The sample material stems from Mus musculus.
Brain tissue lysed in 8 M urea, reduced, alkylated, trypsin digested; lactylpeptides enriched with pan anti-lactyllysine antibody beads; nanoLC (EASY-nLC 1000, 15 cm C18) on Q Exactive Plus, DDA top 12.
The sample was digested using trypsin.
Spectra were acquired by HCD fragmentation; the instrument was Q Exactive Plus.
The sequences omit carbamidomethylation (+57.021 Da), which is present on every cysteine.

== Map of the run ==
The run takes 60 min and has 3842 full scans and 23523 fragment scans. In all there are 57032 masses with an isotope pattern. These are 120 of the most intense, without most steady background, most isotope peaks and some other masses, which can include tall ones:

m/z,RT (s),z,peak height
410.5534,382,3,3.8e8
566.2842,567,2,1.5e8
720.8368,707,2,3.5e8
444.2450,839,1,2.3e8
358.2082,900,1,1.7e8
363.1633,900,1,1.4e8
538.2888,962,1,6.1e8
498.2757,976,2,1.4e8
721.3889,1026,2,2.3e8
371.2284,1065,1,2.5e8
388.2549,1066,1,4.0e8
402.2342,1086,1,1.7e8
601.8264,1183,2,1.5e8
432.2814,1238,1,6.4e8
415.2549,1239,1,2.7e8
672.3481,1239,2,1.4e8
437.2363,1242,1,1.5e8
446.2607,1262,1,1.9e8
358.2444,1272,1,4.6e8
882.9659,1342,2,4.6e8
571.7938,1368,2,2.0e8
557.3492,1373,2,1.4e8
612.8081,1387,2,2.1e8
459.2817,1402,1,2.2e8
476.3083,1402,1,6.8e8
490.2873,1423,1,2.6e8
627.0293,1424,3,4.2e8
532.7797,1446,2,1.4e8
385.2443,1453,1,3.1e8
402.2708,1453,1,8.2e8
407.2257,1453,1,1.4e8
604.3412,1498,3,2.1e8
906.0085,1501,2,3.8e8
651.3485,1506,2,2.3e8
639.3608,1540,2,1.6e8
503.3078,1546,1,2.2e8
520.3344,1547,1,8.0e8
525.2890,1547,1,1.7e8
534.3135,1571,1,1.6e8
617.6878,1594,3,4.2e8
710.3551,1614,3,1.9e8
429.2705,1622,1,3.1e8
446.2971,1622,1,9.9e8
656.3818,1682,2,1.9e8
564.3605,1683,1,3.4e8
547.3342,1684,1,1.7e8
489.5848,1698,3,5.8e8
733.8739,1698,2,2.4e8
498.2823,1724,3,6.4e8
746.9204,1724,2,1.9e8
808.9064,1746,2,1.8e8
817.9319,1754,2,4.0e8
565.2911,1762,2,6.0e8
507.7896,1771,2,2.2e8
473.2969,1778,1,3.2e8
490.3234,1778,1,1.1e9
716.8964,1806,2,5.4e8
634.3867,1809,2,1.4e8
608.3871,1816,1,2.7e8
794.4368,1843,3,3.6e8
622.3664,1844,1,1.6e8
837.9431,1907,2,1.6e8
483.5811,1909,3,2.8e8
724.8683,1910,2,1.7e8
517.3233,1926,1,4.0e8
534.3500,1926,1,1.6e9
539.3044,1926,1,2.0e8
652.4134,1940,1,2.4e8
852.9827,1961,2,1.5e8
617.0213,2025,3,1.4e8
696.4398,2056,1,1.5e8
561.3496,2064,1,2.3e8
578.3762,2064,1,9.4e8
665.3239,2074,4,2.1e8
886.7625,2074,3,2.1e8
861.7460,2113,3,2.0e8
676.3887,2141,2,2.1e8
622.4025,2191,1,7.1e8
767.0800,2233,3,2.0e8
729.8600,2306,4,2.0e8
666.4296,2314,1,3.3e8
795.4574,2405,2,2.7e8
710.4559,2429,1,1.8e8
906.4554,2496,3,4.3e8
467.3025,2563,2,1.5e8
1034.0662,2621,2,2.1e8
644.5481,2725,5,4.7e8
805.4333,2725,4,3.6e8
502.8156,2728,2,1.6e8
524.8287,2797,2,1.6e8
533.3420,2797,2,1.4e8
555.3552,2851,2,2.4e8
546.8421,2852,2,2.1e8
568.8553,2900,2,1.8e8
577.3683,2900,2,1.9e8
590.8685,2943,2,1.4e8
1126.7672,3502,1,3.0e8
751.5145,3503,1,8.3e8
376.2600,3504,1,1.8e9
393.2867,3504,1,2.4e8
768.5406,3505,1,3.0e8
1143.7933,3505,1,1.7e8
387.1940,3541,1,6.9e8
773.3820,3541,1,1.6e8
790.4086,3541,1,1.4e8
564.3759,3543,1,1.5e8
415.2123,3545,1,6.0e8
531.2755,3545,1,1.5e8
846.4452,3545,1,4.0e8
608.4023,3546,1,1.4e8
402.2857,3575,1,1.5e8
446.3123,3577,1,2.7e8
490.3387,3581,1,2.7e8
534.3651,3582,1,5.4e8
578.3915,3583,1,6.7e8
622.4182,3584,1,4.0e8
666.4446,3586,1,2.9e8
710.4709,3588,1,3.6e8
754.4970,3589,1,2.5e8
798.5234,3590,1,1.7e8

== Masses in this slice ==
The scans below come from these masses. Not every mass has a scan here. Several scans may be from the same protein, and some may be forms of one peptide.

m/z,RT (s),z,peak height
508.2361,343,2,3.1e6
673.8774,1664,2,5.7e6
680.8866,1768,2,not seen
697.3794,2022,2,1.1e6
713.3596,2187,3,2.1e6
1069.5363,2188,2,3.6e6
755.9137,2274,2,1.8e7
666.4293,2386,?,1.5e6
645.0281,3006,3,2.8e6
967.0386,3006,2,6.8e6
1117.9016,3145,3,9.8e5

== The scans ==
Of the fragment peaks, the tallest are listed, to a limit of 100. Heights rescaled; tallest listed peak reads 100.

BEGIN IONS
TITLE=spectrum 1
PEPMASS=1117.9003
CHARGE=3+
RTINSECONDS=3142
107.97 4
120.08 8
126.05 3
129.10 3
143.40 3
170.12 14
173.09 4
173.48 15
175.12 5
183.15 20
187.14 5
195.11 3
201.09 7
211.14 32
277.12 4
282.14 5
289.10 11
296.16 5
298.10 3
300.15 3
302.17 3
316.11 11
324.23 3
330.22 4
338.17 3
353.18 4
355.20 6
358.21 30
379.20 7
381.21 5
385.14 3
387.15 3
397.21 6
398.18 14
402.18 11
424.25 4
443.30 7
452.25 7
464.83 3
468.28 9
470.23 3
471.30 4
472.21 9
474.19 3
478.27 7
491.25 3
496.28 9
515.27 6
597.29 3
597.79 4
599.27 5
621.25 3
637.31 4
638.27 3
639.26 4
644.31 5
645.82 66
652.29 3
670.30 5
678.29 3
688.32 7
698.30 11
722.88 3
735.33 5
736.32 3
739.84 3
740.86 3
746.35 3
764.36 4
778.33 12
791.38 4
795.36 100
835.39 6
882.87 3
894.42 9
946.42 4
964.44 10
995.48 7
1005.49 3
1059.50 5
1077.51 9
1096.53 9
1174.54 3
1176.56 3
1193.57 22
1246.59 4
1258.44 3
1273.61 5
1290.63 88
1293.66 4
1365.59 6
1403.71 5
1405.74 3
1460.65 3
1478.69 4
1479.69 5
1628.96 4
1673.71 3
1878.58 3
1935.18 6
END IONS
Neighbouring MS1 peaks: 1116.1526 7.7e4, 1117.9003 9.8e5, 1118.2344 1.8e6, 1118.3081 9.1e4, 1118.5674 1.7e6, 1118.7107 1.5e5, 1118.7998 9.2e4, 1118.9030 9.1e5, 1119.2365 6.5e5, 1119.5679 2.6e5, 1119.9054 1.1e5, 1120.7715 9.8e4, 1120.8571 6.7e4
Candidate sequences:
- AEDASK(hib)FELCQLLPLFLPPTTVPPECHR | highly likely
Source protein: Neurochondrin (Ncdn, Q9Z0E0)
Explained peaks:
m/z 175.12: y(1)
m/z 472.21: y(3)
m/z 698.30: y(5)
m/z 795.36: y(6)
m/z 398.18: y(6)^2
m/z 894.42: y(7)
m/z 995.48: y(8)
m/z 1096.53: y(9)
m/z 1193.57: y(10)
m/z 597.29: y(10)^2
m/z 1290.63: y(11)
m/z 645.82: y(11)^2
m/z 1403.71: y(12)
m/z 201.09: b(2)
m/z 316.11: b(3)
m/z 387.15: b(4)
m/z 474.19: b(5)
m/z 688.32: b(6)
m/z 835.39: b(7)
m/z 964.44: b(8)
m/z 1077.51: b(9)
m/z 1365.59: b(11)
m/z 1478.69: b(12)
m/z 739.84: b(12)^2
m/z 778.33: y(6)-17
m/z 1176.56: y(10)-17
m/z 1273.61: y(11)-17
m/z 637.31: y(11)-17^2
m/z 298.10: b(3)-18
m/z 670.30: b(6)-18
m/z 946.42: b(8)-18
m/z 1059.50: b(9)-18
m/z 1460.65: b(12)-18
m/z 173.09: a(2)
m/z 183.15: int(LP-28)
m/z 195.11: int(PP)
m/z 211.14: int(LP)
m/z 277.12: int(FE)
m/z 282.14: int(PTT-18)
m/z 289.10: int(CQ)
m/z 296.16: int(PPT)
m/z 300.15: int(PTT)
m/z 324.23: int(LLP)
m/z 358.21: int(PLF)
m/z 397.21: int(PPTT)
m/z 402.18: int(LCQ)
m/z 471.30: int(LPLF)
m/z 491.25: int(K(hib)FE)
m/z 496.28: int(PPTTV)
m/z 515.27: int(LCQL)
m/z 621.25: int(PPECH)
m/z 120.08: F immonium
m/z 1479.69: b(12) isotope

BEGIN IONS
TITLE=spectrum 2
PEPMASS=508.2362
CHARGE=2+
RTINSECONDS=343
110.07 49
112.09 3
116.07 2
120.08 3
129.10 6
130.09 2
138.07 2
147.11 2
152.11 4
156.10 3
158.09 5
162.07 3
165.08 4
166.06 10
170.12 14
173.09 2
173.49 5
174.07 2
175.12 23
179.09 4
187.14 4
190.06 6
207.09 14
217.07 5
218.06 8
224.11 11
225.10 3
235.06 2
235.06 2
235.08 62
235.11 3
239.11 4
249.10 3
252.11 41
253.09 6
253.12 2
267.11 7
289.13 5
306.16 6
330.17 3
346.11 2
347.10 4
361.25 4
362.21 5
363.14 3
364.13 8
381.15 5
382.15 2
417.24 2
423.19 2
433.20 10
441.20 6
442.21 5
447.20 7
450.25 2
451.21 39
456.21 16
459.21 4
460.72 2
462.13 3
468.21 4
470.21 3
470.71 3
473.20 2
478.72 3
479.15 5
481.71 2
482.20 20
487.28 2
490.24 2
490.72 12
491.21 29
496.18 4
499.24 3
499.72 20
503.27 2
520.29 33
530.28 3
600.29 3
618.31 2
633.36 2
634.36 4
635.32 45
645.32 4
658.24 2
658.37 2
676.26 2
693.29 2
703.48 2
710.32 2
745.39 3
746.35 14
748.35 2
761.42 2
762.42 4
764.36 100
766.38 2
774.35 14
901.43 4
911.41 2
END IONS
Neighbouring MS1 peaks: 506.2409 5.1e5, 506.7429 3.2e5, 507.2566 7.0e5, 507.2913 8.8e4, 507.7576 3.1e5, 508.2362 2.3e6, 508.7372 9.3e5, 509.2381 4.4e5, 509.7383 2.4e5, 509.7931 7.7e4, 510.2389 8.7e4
Candidate sequences:
- NHEDK(hib)MR | highly likely
Source protein: EH domain-containing protein 3 (Ehd3, Q9QXY6)
Explained peaks:
m/z 175.12: y(1)
m/z 306.16: y(2)
m/z 520.29: y(3)
m/z 635.32: y(4)
m/z 764.36: y(5)
m/z 901.43: y(6)
m/z 451.21: y(6)^2
m/z 252.11: b(2)
m/z 381.15: b(3)
m/z 496.18: b(4)
m/z 710.32: b(5)
m/z 158.09: y(1)-17
m/z 289.13: y(2)-17
m/z 503.27: y(3)-17
m/z 746.35: y(5)-18
m/z 442.21: y(6)-18^2
m/z 235.08: b(2)-17
m/z 363.14: b(3)-18
m/z 364.13: b(3)-17
m/z 479.15: b(4)-17
m/z 693.29: b(5)-17
m/z 224.11: a(2)
m/z 499.72: p-17^2
m/z 239.11: int(HE-28)
m/z 249.10: int(HE-18)
m/z 267.11: int(HE)
m/z 330.17: int(DK(hib))
m/z 441.20: int(EDK(hib)-18)
m/z 459.21: int(EDK(hib))
m/z 110.07: H immonium
m/z 112.09: R-17 immonium

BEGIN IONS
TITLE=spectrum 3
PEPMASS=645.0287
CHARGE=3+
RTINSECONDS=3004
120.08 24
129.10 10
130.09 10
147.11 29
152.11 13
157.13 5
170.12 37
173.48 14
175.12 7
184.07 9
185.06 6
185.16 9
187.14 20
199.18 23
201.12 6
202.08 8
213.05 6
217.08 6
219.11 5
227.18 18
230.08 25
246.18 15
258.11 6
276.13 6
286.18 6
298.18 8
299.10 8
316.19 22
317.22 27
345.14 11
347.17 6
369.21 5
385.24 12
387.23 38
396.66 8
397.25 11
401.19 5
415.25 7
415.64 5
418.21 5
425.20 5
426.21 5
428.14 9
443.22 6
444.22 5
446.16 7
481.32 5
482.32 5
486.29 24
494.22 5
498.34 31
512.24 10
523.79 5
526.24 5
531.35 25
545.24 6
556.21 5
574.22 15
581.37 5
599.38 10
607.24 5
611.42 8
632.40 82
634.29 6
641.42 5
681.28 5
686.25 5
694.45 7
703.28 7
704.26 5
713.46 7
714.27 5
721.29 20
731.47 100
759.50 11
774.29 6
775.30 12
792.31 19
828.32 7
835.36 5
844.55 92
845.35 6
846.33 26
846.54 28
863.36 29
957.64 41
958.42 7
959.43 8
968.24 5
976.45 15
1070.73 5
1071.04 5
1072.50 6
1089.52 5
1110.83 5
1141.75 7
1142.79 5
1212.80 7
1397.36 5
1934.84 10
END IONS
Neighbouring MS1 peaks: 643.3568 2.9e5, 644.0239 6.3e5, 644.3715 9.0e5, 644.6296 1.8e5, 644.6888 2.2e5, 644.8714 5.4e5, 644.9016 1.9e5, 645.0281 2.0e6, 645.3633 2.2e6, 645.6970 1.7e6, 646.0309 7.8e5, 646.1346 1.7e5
Candidate sequences:
- NDSEQFAALLLVTK(hib)AVK | highly likely
Source protein: Neurochondrin (Ncdn, Q9Z0E0)
Explained peaks:
m/z 147.11: y(1)
m/z 246.18: y(2)
m/z 317.22: y(3)
m/z 531.35: y(4)
m/z 632.40: y(5)
m/z 731.47: y(6)
m/z 844.55: y(7)
m/z 957.64: y(8)
m/z 1070.73: y(9)
m/z 1141.75: y(10)
m/z 1212.80: y(11)
m/z 230.08: b(2)
m/z 446.16: b(4)
m/z 574.22: b(5)
m/z 721.29: b(6)
m/z 792.31: b(7)
m/z 863.36: b(8)
m/z 976.45: b(9)
m/z 1089.52: b(10)
m/z 129.10: y(1)-18
m/z 130.09: y(1)-17
m/z 713.46: y(6)-18
m/z 213.05: b(2)-17
m/z 299.10: b(3)-18
m/z 428.14: b(4)-18
m/z 703.28: b(6)-18
m/z 704.26: b(6)-17
m/z 775.30: b(7)-17
m/z 845.35: b(8)-18
m/z 846.33: b(8)-17
m/z 958.42: b(9)-18
m/z 959.43: b(9)-17
m/z 1072.50: b(10)-17
m/z 202.08: a(2)
m/z 835.36: a(8)
m/z 199.18: int(LL-28)
m/z 201.12: int(VT)
m/z 217.08: int(SE)
m/z 219.11: int(FA)
m/z 227.18: int(LL)
m/z 258.11: int(EQ)
m/z 276.13: int(QF)
m/z 286.18: int(K(hib)A)
m/z 298.18: int(TK(hib)-18)
m/z 316.19: int(TK(hib))
m/z 345.14: int(SEQ)
m/z 347.17: int(QFA)
m/z 369.21: int(TK(hib)A-18)
m/z 385.24: int(K(hib)AV)
m/z 387.23: int(TK(hib)A)
m/z 418.21: int(QFAA)
m/z 486.29: int(VTK(hib)A)
m/z 120.08: F immonium

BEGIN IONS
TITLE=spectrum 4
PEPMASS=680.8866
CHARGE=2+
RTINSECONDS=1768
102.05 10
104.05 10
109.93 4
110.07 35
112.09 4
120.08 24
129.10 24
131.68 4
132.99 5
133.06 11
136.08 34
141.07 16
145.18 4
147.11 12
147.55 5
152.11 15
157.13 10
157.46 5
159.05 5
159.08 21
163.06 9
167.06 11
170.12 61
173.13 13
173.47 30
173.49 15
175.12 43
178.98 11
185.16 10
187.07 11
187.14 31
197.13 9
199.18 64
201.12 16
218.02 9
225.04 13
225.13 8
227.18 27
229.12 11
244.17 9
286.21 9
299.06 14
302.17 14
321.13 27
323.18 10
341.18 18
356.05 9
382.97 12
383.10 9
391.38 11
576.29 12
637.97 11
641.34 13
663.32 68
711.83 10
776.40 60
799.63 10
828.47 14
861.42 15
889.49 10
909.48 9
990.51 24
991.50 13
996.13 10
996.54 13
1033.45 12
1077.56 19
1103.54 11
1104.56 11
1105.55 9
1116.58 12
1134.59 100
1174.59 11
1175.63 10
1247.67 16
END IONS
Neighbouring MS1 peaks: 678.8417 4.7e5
Candidate sequences:
- ILGSK(hib)LSSWQR | highly likely
Source protein: Neurochondrin (Ncdn, Q9Z0E0)
Explained peaks:
m/z 175.12: y(1)
m/z 576.29: y(4)
m/z 663.32: y(5)
m/z 776.40: y(6)
m/z 1077.56: y(8)
m/z 1134.59: y(9)
m/z 1247.67: y(10)
m/z 227.18: b(2)
m/z 1116.58: y(9)-18
m/z 199.18: a(2)
m/z 112.09: R-17 immonium

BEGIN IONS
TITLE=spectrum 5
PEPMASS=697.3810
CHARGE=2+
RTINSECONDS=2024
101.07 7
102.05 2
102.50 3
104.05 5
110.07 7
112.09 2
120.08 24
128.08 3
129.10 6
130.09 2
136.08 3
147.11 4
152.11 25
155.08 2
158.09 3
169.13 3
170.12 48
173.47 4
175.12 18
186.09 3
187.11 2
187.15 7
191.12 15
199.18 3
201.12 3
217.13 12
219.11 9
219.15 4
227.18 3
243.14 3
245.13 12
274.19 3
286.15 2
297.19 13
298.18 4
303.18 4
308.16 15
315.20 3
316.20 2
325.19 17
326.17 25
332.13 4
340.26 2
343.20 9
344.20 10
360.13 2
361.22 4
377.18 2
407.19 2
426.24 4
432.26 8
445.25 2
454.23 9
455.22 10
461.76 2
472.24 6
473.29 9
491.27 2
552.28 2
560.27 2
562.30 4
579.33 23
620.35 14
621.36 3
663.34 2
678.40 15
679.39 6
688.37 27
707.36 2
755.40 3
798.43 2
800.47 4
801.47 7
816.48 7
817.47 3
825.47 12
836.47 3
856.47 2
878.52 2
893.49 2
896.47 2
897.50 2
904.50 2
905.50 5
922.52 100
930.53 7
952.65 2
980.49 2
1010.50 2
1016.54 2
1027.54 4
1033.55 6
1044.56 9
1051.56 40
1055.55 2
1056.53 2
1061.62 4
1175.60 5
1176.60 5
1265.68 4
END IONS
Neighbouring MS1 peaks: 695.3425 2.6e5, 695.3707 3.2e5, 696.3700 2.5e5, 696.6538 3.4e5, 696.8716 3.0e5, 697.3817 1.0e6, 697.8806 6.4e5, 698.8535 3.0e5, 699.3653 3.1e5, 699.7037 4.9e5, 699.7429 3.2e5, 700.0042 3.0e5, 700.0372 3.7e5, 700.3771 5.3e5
Candidate sequences:
- QK(hib)EPFVFASVR | highly likely
Source protein: Neurochondrin (Ncdn, Q9Z0E0)
Explained peaks:
m/z 175.12: y(1)
m/z 274.19: y(2)
m/z 361.22: y(3)
m/z 432.26: y(4)
m/z 579.33: y(5)
m/z 678.40: y(6)
m/z 825.47: y(7)
m/z 922.52: y(8)
m/z 461.76: y(8)^2
m/z 1051.56: y(9)
m/z 343.20: b(2)
m/z 472.24: b(3)
m/z 1033.55: b(8)
m/z 158.09: y(1)-17
m/z 344.20: y(3)-17
m/z 562.30: y(5)-17
m/z 904.50: y(8)-18
m/z 905.50: y(8)-17
m/z 325.19: b(2)-18
m/z 326.17: b(2)-17
m/z 454.23: b(3)-18
m/z 455.22: b(3)-17
m/z 552.28: b(9)-17^2
m/z 101.07: a(1)
m/z 315.20: a(2)
m/z 688.37: p-18^2
m/z 187.11: int(SV)
m/z 191.12: int(FA-28)
m/z 217.13: int(PF-28)
m/z 219.11: int(FA)
m/z 245.13: int(PF)
m/z 491.27: int(PFVF)
m/z 102.05: E immonium
m/z 112.09: R-17 immonium
m/z 120.08: F immonium

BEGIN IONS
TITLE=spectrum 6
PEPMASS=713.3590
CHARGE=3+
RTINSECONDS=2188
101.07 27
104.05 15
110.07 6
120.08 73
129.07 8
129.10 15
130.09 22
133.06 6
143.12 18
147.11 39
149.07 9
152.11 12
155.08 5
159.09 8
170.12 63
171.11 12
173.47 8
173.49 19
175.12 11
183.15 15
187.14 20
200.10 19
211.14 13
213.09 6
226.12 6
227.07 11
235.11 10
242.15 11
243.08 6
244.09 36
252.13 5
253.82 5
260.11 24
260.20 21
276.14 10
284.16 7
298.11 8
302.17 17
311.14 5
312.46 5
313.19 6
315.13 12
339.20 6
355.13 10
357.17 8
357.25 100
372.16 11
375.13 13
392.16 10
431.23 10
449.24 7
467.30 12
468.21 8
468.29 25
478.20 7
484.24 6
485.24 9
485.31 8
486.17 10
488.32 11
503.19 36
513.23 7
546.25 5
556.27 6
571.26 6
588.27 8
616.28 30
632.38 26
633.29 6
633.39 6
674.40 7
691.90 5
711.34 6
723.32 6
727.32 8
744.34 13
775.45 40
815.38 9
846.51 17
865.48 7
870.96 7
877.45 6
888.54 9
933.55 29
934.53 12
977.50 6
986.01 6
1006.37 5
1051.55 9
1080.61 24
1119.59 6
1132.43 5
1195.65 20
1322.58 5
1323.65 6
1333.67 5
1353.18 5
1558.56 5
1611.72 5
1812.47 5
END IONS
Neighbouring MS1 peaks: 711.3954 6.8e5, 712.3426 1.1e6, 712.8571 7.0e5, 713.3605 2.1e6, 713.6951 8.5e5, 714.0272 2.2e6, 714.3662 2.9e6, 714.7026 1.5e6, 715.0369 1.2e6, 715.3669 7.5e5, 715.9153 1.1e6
Candidate sequences:
- MQDQLQAQDFSK(hib)FQPLK | highly likely
Source protein: EH domain-containing protein 3 (Ehd3, Q9QXY6)
Explained peaks:
m/z 147.11: y(1)
m/z 260.20: y(2)
m/z 357.25: y(3)
m/z 485.31: y(4)
m/z 632.38: y(5)
m/z 846.51: y(6)
m/z 933.55: y(7)
m/z 1080.61: y(8)
m/z 1195.65: y(9)
m/z 260.11: b(2)
m/z 375.13: b(3)
m/z 503.19: b(4)
m/z 616.28: b(5)
m/z 744.34: b(6)
m/z 815.38: b(7)
m/z 129.10: y(1)-18
m/z 130.09: y(1)-17
m/z 467.30: y(4)-18
m/z 468.29: y(4)-17
m/z 243.08: b(2)-17
m/z 486.17: b(4)-17
m/z 727.32: b(6)-17
m/z 183.15: int(PL-28)
m/z 200.10: int(QA)
m/z 211.14: int(PL)
m/z 235.11: int(FS)
m/z 242.15: int(QL)
m/z 244.09: int(QD)
m/z 276.14: int(FQ)
m/z 284.16: int(SK(hib)-18)
m/z 302.17: int(SK(hib))
m/z 313.19: int(LQA)
m/z 315.13: int(AQD)
m/z 339.20: int(QPL)
m/z 372.16: int(QDQ)
m/z 431.23: int(FSK(hib)-18)
m/z 449.24: int(FSK(hib))
m/z 485.24: int(QDQL)
m/z 101.07: Q immonium
m/z 104.05: M immonium
m/z 120.08: F immonium

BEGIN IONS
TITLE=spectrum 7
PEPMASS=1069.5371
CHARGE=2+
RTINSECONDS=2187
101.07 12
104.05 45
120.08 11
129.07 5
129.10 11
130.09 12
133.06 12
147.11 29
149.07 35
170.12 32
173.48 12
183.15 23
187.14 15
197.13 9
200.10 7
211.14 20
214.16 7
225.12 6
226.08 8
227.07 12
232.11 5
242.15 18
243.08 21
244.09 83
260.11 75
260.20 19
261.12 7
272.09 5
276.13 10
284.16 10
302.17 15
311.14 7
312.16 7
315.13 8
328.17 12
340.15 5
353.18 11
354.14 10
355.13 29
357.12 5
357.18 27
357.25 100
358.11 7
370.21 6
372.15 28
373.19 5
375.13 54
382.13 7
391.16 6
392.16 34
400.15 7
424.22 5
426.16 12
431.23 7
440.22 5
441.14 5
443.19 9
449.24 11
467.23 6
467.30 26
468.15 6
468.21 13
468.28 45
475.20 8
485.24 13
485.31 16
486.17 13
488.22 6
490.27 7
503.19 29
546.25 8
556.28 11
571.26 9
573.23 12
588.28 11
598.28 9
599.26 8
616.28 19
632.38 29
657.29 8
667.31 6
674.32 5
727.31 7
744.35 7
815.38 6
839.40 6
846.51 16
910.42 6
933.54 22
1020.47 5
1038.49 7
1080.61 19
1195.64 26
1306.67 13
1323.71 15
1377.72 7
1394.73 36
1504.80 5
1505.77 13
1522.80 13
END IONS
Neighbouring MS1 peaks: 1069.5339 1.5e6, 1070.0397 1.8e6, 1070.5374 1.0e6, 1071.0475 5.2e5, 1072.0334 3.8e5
Same neutral mass as scan 6, at another charge and at about the same time. The peaks in common include that scan's y(2), y(3), y(4), y(5), y(6), y(7), y(8) and y(9).
Candidate sequences:
- MQDQLQAQDFSK(hib)FQPLK | highly likely
Source protein: EH domain-containing protein 3 (Ehd3, Q9QXY6)
Explained peaks:
m/z 147.11: y(1)
m/z 260.20: y(2)
m/z 357.25: y(3)
m/z 485.31: y(4)
m/z 632.38: y(5)
m/z 846.51: y(6)
m/z 933.54: y(7)
m/z 1080.61: y(8)
m/z 1195.64: y(9)
m/z 1323.71: y(10)
m/z 1394.73: y(11)
m/z 1522.80: y(12)
m/z 260.11: b(2)
m/z 375.13: b(3)
m/z 503.19: b(4)
m/z 616.28: b(5)
m/z 744.35: b(6)
m/z 815.38: b(7)
m/z 129.10: y(1)-18
m/z 130.09: y(1)-17
m/z 467.30: y(4)-18
m/z 468.28: y(4)-17
m/z 1306.67: y(10)-17
m/z 1377.72: y(11)-17
m/z 1504.80: y(12)-18
m/z 1505.77: y(12)-17
m/z 243.08: b(2)-17
m/z 357.12: b(3)-18
m/z 358.11: b(3)-17
m/z 486.17: b(4)-17
m/z 598.28: b(5)-18
m/z 599.26: b(5)-17
m/z 727.31: b(6)-17
m/z 232.11: a(2)
m/z 475.20: a(4)
m/z 588.28: a(5)
m/z 183.15: int(PL-28)
m/z 200.10: int(QA)
m/z 211.14: int(PL)
m/z 214.16: int(QL-28)
m/z 242.15: int(QL)
m/z 244.09: int(QD)
m/z 276.13: int(FQ)
m/z 284.16: int(SK(hib)-18)
m/z 302.17: int(SK(hib))
m/z 315.13: int(AQD)
m/z 357.18: int(DQL)
m/z 370.21: int(QLQ)
m/z 372.15: int(QDQ)
m/z 391.16: int(QDF)
m/z 431.23: int(FSK(hib)-18)
m/z 443.19: int(QAQD)
m/z 449.24: int(FSK(hib))
m/z 485.24: int(QDQL)
m/z 490.27: int(K(hib)FQ)
m/z 101.07: Q immonium
m/z 104.05: M immonium
m/z 120.08: F immonium

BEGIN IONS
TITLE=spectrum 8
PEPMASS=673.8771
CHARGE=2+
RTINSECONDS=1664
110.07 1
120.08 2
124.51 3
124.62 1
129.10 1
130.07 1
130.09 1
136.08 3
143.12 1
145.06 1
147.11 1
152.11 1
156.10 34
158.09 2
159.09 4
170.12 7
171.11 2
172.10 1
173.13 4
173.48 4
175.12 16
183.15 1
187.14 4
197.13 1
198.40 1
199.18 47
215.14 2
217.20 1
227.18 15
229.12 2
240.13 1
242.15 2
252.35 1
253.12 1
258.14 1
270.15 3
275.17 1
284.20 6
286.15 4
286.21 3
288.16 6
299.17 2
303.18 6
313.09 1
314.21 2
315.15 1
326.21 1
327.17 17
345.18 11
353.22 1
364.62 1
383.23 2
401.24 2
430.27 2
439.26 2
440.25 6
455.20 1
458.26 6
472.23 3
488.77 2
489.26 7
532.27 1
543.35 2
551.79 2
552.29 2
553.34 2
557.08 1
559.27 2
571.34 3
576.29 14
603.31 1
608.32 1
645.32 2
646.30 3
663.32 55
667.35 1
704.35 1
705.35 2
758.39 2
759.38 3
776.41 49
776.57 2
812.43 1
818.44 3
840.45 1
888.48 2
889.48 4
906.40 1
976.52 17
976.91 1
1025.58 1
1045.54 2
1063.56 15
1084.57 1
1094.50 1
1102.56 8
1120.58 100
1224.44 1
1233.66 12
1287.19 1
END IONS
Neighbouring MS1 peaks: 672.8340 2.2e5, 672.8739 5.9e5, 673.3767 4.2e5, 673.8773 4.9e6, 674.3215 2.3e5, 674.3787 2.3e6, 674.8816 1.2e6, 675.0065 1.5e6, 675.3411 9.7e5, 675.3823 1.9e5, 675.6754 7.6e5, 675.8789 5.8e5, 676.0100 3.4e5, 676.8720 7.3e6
Relative to scan 4, the neutral mass is about 14.02 Da lighter. The peaks in common include that scan's b(2), y(1), y(4), y(5) and y(6). Moved by the same mass: scan 4's y(8) to 1063.56, y(9) to 1120.58, y(10) to 1233.66.
Candidate sequences:
- ILGSK(lac)LSSWQR | highly likely
Source protein: Neurochondrin (Ncdn, Q9Z0E0)
Explained peaks:
m/z 175.12: y(1)
m/z 303.18: y(2)
m/z 489.26: y(3)
m/z 576.29: y(4)
m/z 663.32: y(5)
m/z 776.41: y(6)
m/z 976.52: y(7)
m/z 488.77: y(7)^2
m/z 1063.56: y(8)
m/z 1120.58: y(9)
m/z 1233.66: y(10)
m/z 227.18: b(2)
m/z 284.20: b(3)
m/z 571.34: b(5)
m/z 158.09: y(1)-17
m/z 286.15: y(2)-17
m/z 472.23: y(3)-17
m/z 559.27: y(4)-17
m/z 645.32: y(5)-18
m/z 646.30: y(5)-17
m/z 758.39: y(6)-18
m/z 759.38: y(6)-17
m/z 1045.54: y(8)-18
m/z 1102.56: y(9)-18
m/z 551.79: y(9)-18^2
m/z 608.32: y(10)-18^2
m/z 353.22: b(4)-18
m/z 553.34: b(5)-18
m/z 199.18: a(2)
m/z 543.35: a(5)
m/z 143.12: int(LG-28)
m/z 145.06: int(GS)
m/z 171.11: int(LG)
m/z 240.13: int(LGS-18)
m/z 258.14: int(LGS)
m/z 270.15: int(SK(lac)-18)
m/z 286.21: int(K(lac)L-28)
m/z 288.16: int(SK(lac))
m/z 314.21: int(K(lac)L)
m/z 315.15: int(WQ)
m/z 327.17: int(GSK(lac)-18)
m/z 345.18: int(GSK(lac))
m/z 383.23: int(SK(lac)L-18)
m/z 401.24: int(SK(lac)L)
m/z 159.09: W immonium
m/z 552.29: y(9)-18^2 isotope

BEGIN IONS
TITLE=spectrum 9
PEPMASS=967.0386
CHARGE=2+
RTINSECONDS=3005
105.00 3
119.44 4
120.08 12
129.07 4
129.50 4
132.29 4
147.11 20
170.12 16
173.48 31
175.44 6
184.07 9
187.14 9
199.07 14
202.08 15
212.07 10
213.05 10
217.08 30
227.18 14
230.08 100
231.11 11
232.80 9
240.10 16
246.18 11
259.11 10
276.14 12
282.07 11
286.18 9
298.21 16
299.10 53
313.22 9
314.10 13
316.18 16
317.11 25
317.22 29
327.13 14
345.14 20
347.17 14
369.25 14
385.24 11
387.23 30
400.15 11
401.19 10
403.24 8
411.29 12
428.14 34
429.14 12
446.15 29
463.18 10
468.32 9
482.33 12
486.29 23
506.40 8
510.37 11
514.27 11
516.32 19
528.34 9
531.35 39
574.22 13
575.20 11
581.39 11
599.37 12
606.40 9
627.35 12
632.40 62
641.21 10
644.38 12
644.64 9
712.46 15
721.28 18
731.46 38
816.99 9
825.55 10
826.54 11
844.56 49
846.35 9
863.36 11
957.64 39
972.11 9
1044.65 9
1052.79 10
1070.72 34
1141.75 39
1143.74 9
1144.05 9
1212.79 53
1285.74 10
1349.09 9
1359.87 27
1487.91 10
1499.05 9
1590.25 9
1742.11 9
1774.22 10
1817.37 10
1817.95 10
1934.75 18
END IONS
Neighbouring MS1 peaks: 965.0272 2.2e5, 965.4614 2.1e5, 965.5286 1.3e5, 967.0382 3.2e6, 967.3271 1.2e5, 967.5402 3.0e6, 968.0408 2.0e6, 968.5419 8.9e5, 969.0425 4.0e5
Same neutral mass as scan 3, in a different charge state and at about the same time. The peaks in common include scan 3's y(4), y(5), y(6), y(7), y(8), y(9), y(10) and y(11).
Candidate sequences:
- NDSEQFAALLLVTK(hib)AVK | highly likely
Source protein: Neurochondrin (Ncdn, Q9Z0E0)
Explained peaks:
m/z 147.11: y(1)
m/z 246.18: y(2)
m/z 317.22: y(3)
m/z 531.35: y(4)
m/z 632.40: y(5)
m/z 731.46: y(6)
m/z 844.56: y(7)
m/z 957.64: y(8)
m/z 1070.72: y(9)
m/z 1141.75: y(10)
m/z 1212.79: y(11)
m/z 1359.87: y(12)
m/z 1487.91: y(13)
m/z 230.08: b(2)
m/z 317.11: b(3)
m/z 446.15: b(4)
m/z 574.22: b(5)
m/z 721.28: b(6)
m/z 863.36: b(8)
m/z 826.54: y(7)-18
m/z 212.07: b(2)-18
m/z 213.05: b(2)-17
m/z 299.10: b(3)-18
m/z 428.14: b(4)-18
m/z 202.08: a(2)
m/z 199.07: int(SE-18)
m/z 217.08: int(SE)
m/z 227.18: int(LL)
m/z 276.14: int(QF)
m/z 286.18: int(K(hib)A)
m/z 298.21: int(ALL)
m/z 316.18: int(TK(hib))
m/z 327.13: int(SEQ-18)
m/z 345.14: int(SEQ)
m/z 347.17: int(QFA)
m/z 369.25: int(AALL)
m/z 387.23: int(TK(hib)A)
m/z 403.24: int(FAAL)
m/z 411.29: int(ALLL)
m/z 486.29: int(VTK(hib)A)
m/z 528.34: int(LVTK(hib))
m/z 120.08: F immonium

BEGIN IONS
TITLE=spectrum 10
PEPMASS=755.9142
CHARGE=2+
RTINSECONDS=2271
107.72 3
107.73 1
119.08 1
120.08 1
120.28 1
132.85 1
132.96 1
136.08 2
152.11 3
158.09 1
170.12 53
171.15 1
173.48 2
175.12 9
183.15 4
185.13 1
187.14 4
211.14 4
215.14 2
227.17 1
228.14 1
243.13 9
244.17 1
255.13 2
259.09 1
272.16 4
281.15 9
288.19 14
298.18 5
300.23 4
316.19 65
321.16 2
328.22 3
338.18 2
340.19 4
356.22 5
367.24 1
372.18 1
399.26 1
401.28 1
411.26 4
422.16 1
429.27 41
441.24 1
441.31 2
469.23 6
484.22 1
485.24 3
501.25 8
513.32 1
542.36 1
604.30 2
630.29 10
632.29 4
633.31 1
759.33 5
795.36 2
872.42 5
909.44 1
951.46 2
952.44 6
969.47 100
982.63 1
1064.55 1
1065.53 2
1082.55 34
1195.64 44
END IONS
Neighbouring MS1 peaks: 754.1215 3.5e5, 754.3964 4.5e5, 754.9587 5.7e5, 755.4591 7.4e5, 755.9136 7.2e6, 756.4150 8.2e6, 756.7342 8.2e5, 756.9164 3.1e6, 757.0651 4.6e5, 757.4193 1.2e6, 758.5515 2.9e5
Candidate sequences:
- TK(hib)LLPLEEYYR | highly likely
Source protein: EH domain-containing protein 3 (Ehd3, Q9QXY6)
Explained peaks:
m/z 175.12: y(1)
m/z 338.18: y(2)
m/z 501.25: y(3)
m/z 630.29: y(4)
m/z 759.33: y(5)
m/z 872.42: y(6)
m/z 969.47: y(7)
m/z 485.24: y(7)^2
m/z 1082.55: y(8)
m/z 1195.64: y(9)
m/z 316.19: b(2)
m/z 429.27: b(3)
m/z 542.36: b(4)
m/z 158.09: y(1)-17
m/z 321.16: y(2)-17
m/z 484.22: y(3)-17
m/z 951.46: y(7)-18
m/z 952.44: y(7)-17
m/z 1064.55: y(8)-18
m/z 1065.53: y(8)-17
m/z 298.18: b(2)-18
m/z 411.26: b(3)-18
m/z 288.19: a(2)
m/z 401.28: a(3)
m/z 183.15: int(LP-28)
m/z 211.14: int(LP)
m/z 215.14: int(LE-28)
m/z 227.17: int(LL)
m/z 243.13: int(LE)
m/z 259.09: int(EE)
m/z 300.23: int(K(hib)L-28)
m/z 328.22: int(K(hib)L)
m/z 340.19: int(PLE)
m/z 372.18: int(LEE)
m/z 422.16: int(EEY)
m/z 441.31: int(K(hib)LL)
m/z 469.23: int(PLEE)
m/z 632.29: int(PLEEY)
m/z 795.36: int(PLEEYY)
m/z 136.08: Y immonium

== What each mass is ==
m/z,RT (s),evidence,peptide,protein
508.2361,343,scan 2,NHEDK(hib)MR,Ehd3
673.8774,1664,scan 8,ILGSK(lac)LSSWQR,Ncdn
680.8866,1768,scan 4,ILGSK(hib)LSSWQR,Ncdn
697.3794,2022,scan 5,QK(hib)EPFVFASVR,Ncdn
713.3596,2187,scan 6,MQDQLQAQDFSK(hib)FQPLK,Ehd3
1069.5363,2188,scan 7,MQDQLQAQDFSK(hib)FQPLK,Ehd3
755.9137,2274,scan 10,TK(hib)LLPLEEYYR,Ehd3
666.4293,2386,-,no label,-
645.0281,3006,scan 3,NDSEQFAALLLVTK(hib)AVK,Ncdn
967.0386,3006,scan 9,NDSEQFAALLLVTK(hib)AVK,Ncdn
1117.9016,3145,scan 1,AEDASK(hib)FELCQLLPLFLPPTTVPPECHR,Ncdn

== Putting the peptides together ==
- Scans 1, 3, 4, 5, 8 and 9: 4 peptides of Neurochondrin (Ncdn, Q9Z0E0). These scans cover residues 48-64, 232-259, 268-278 and 387-397 of its 729 residues.
- Scans 2, 6, 7 and 10: 3 peptides of EH domain-containing protein 3 (Ehd3, Q9QXY6). These scans cover residues 31-41, 209-215 and 359-375 of its 535 residues.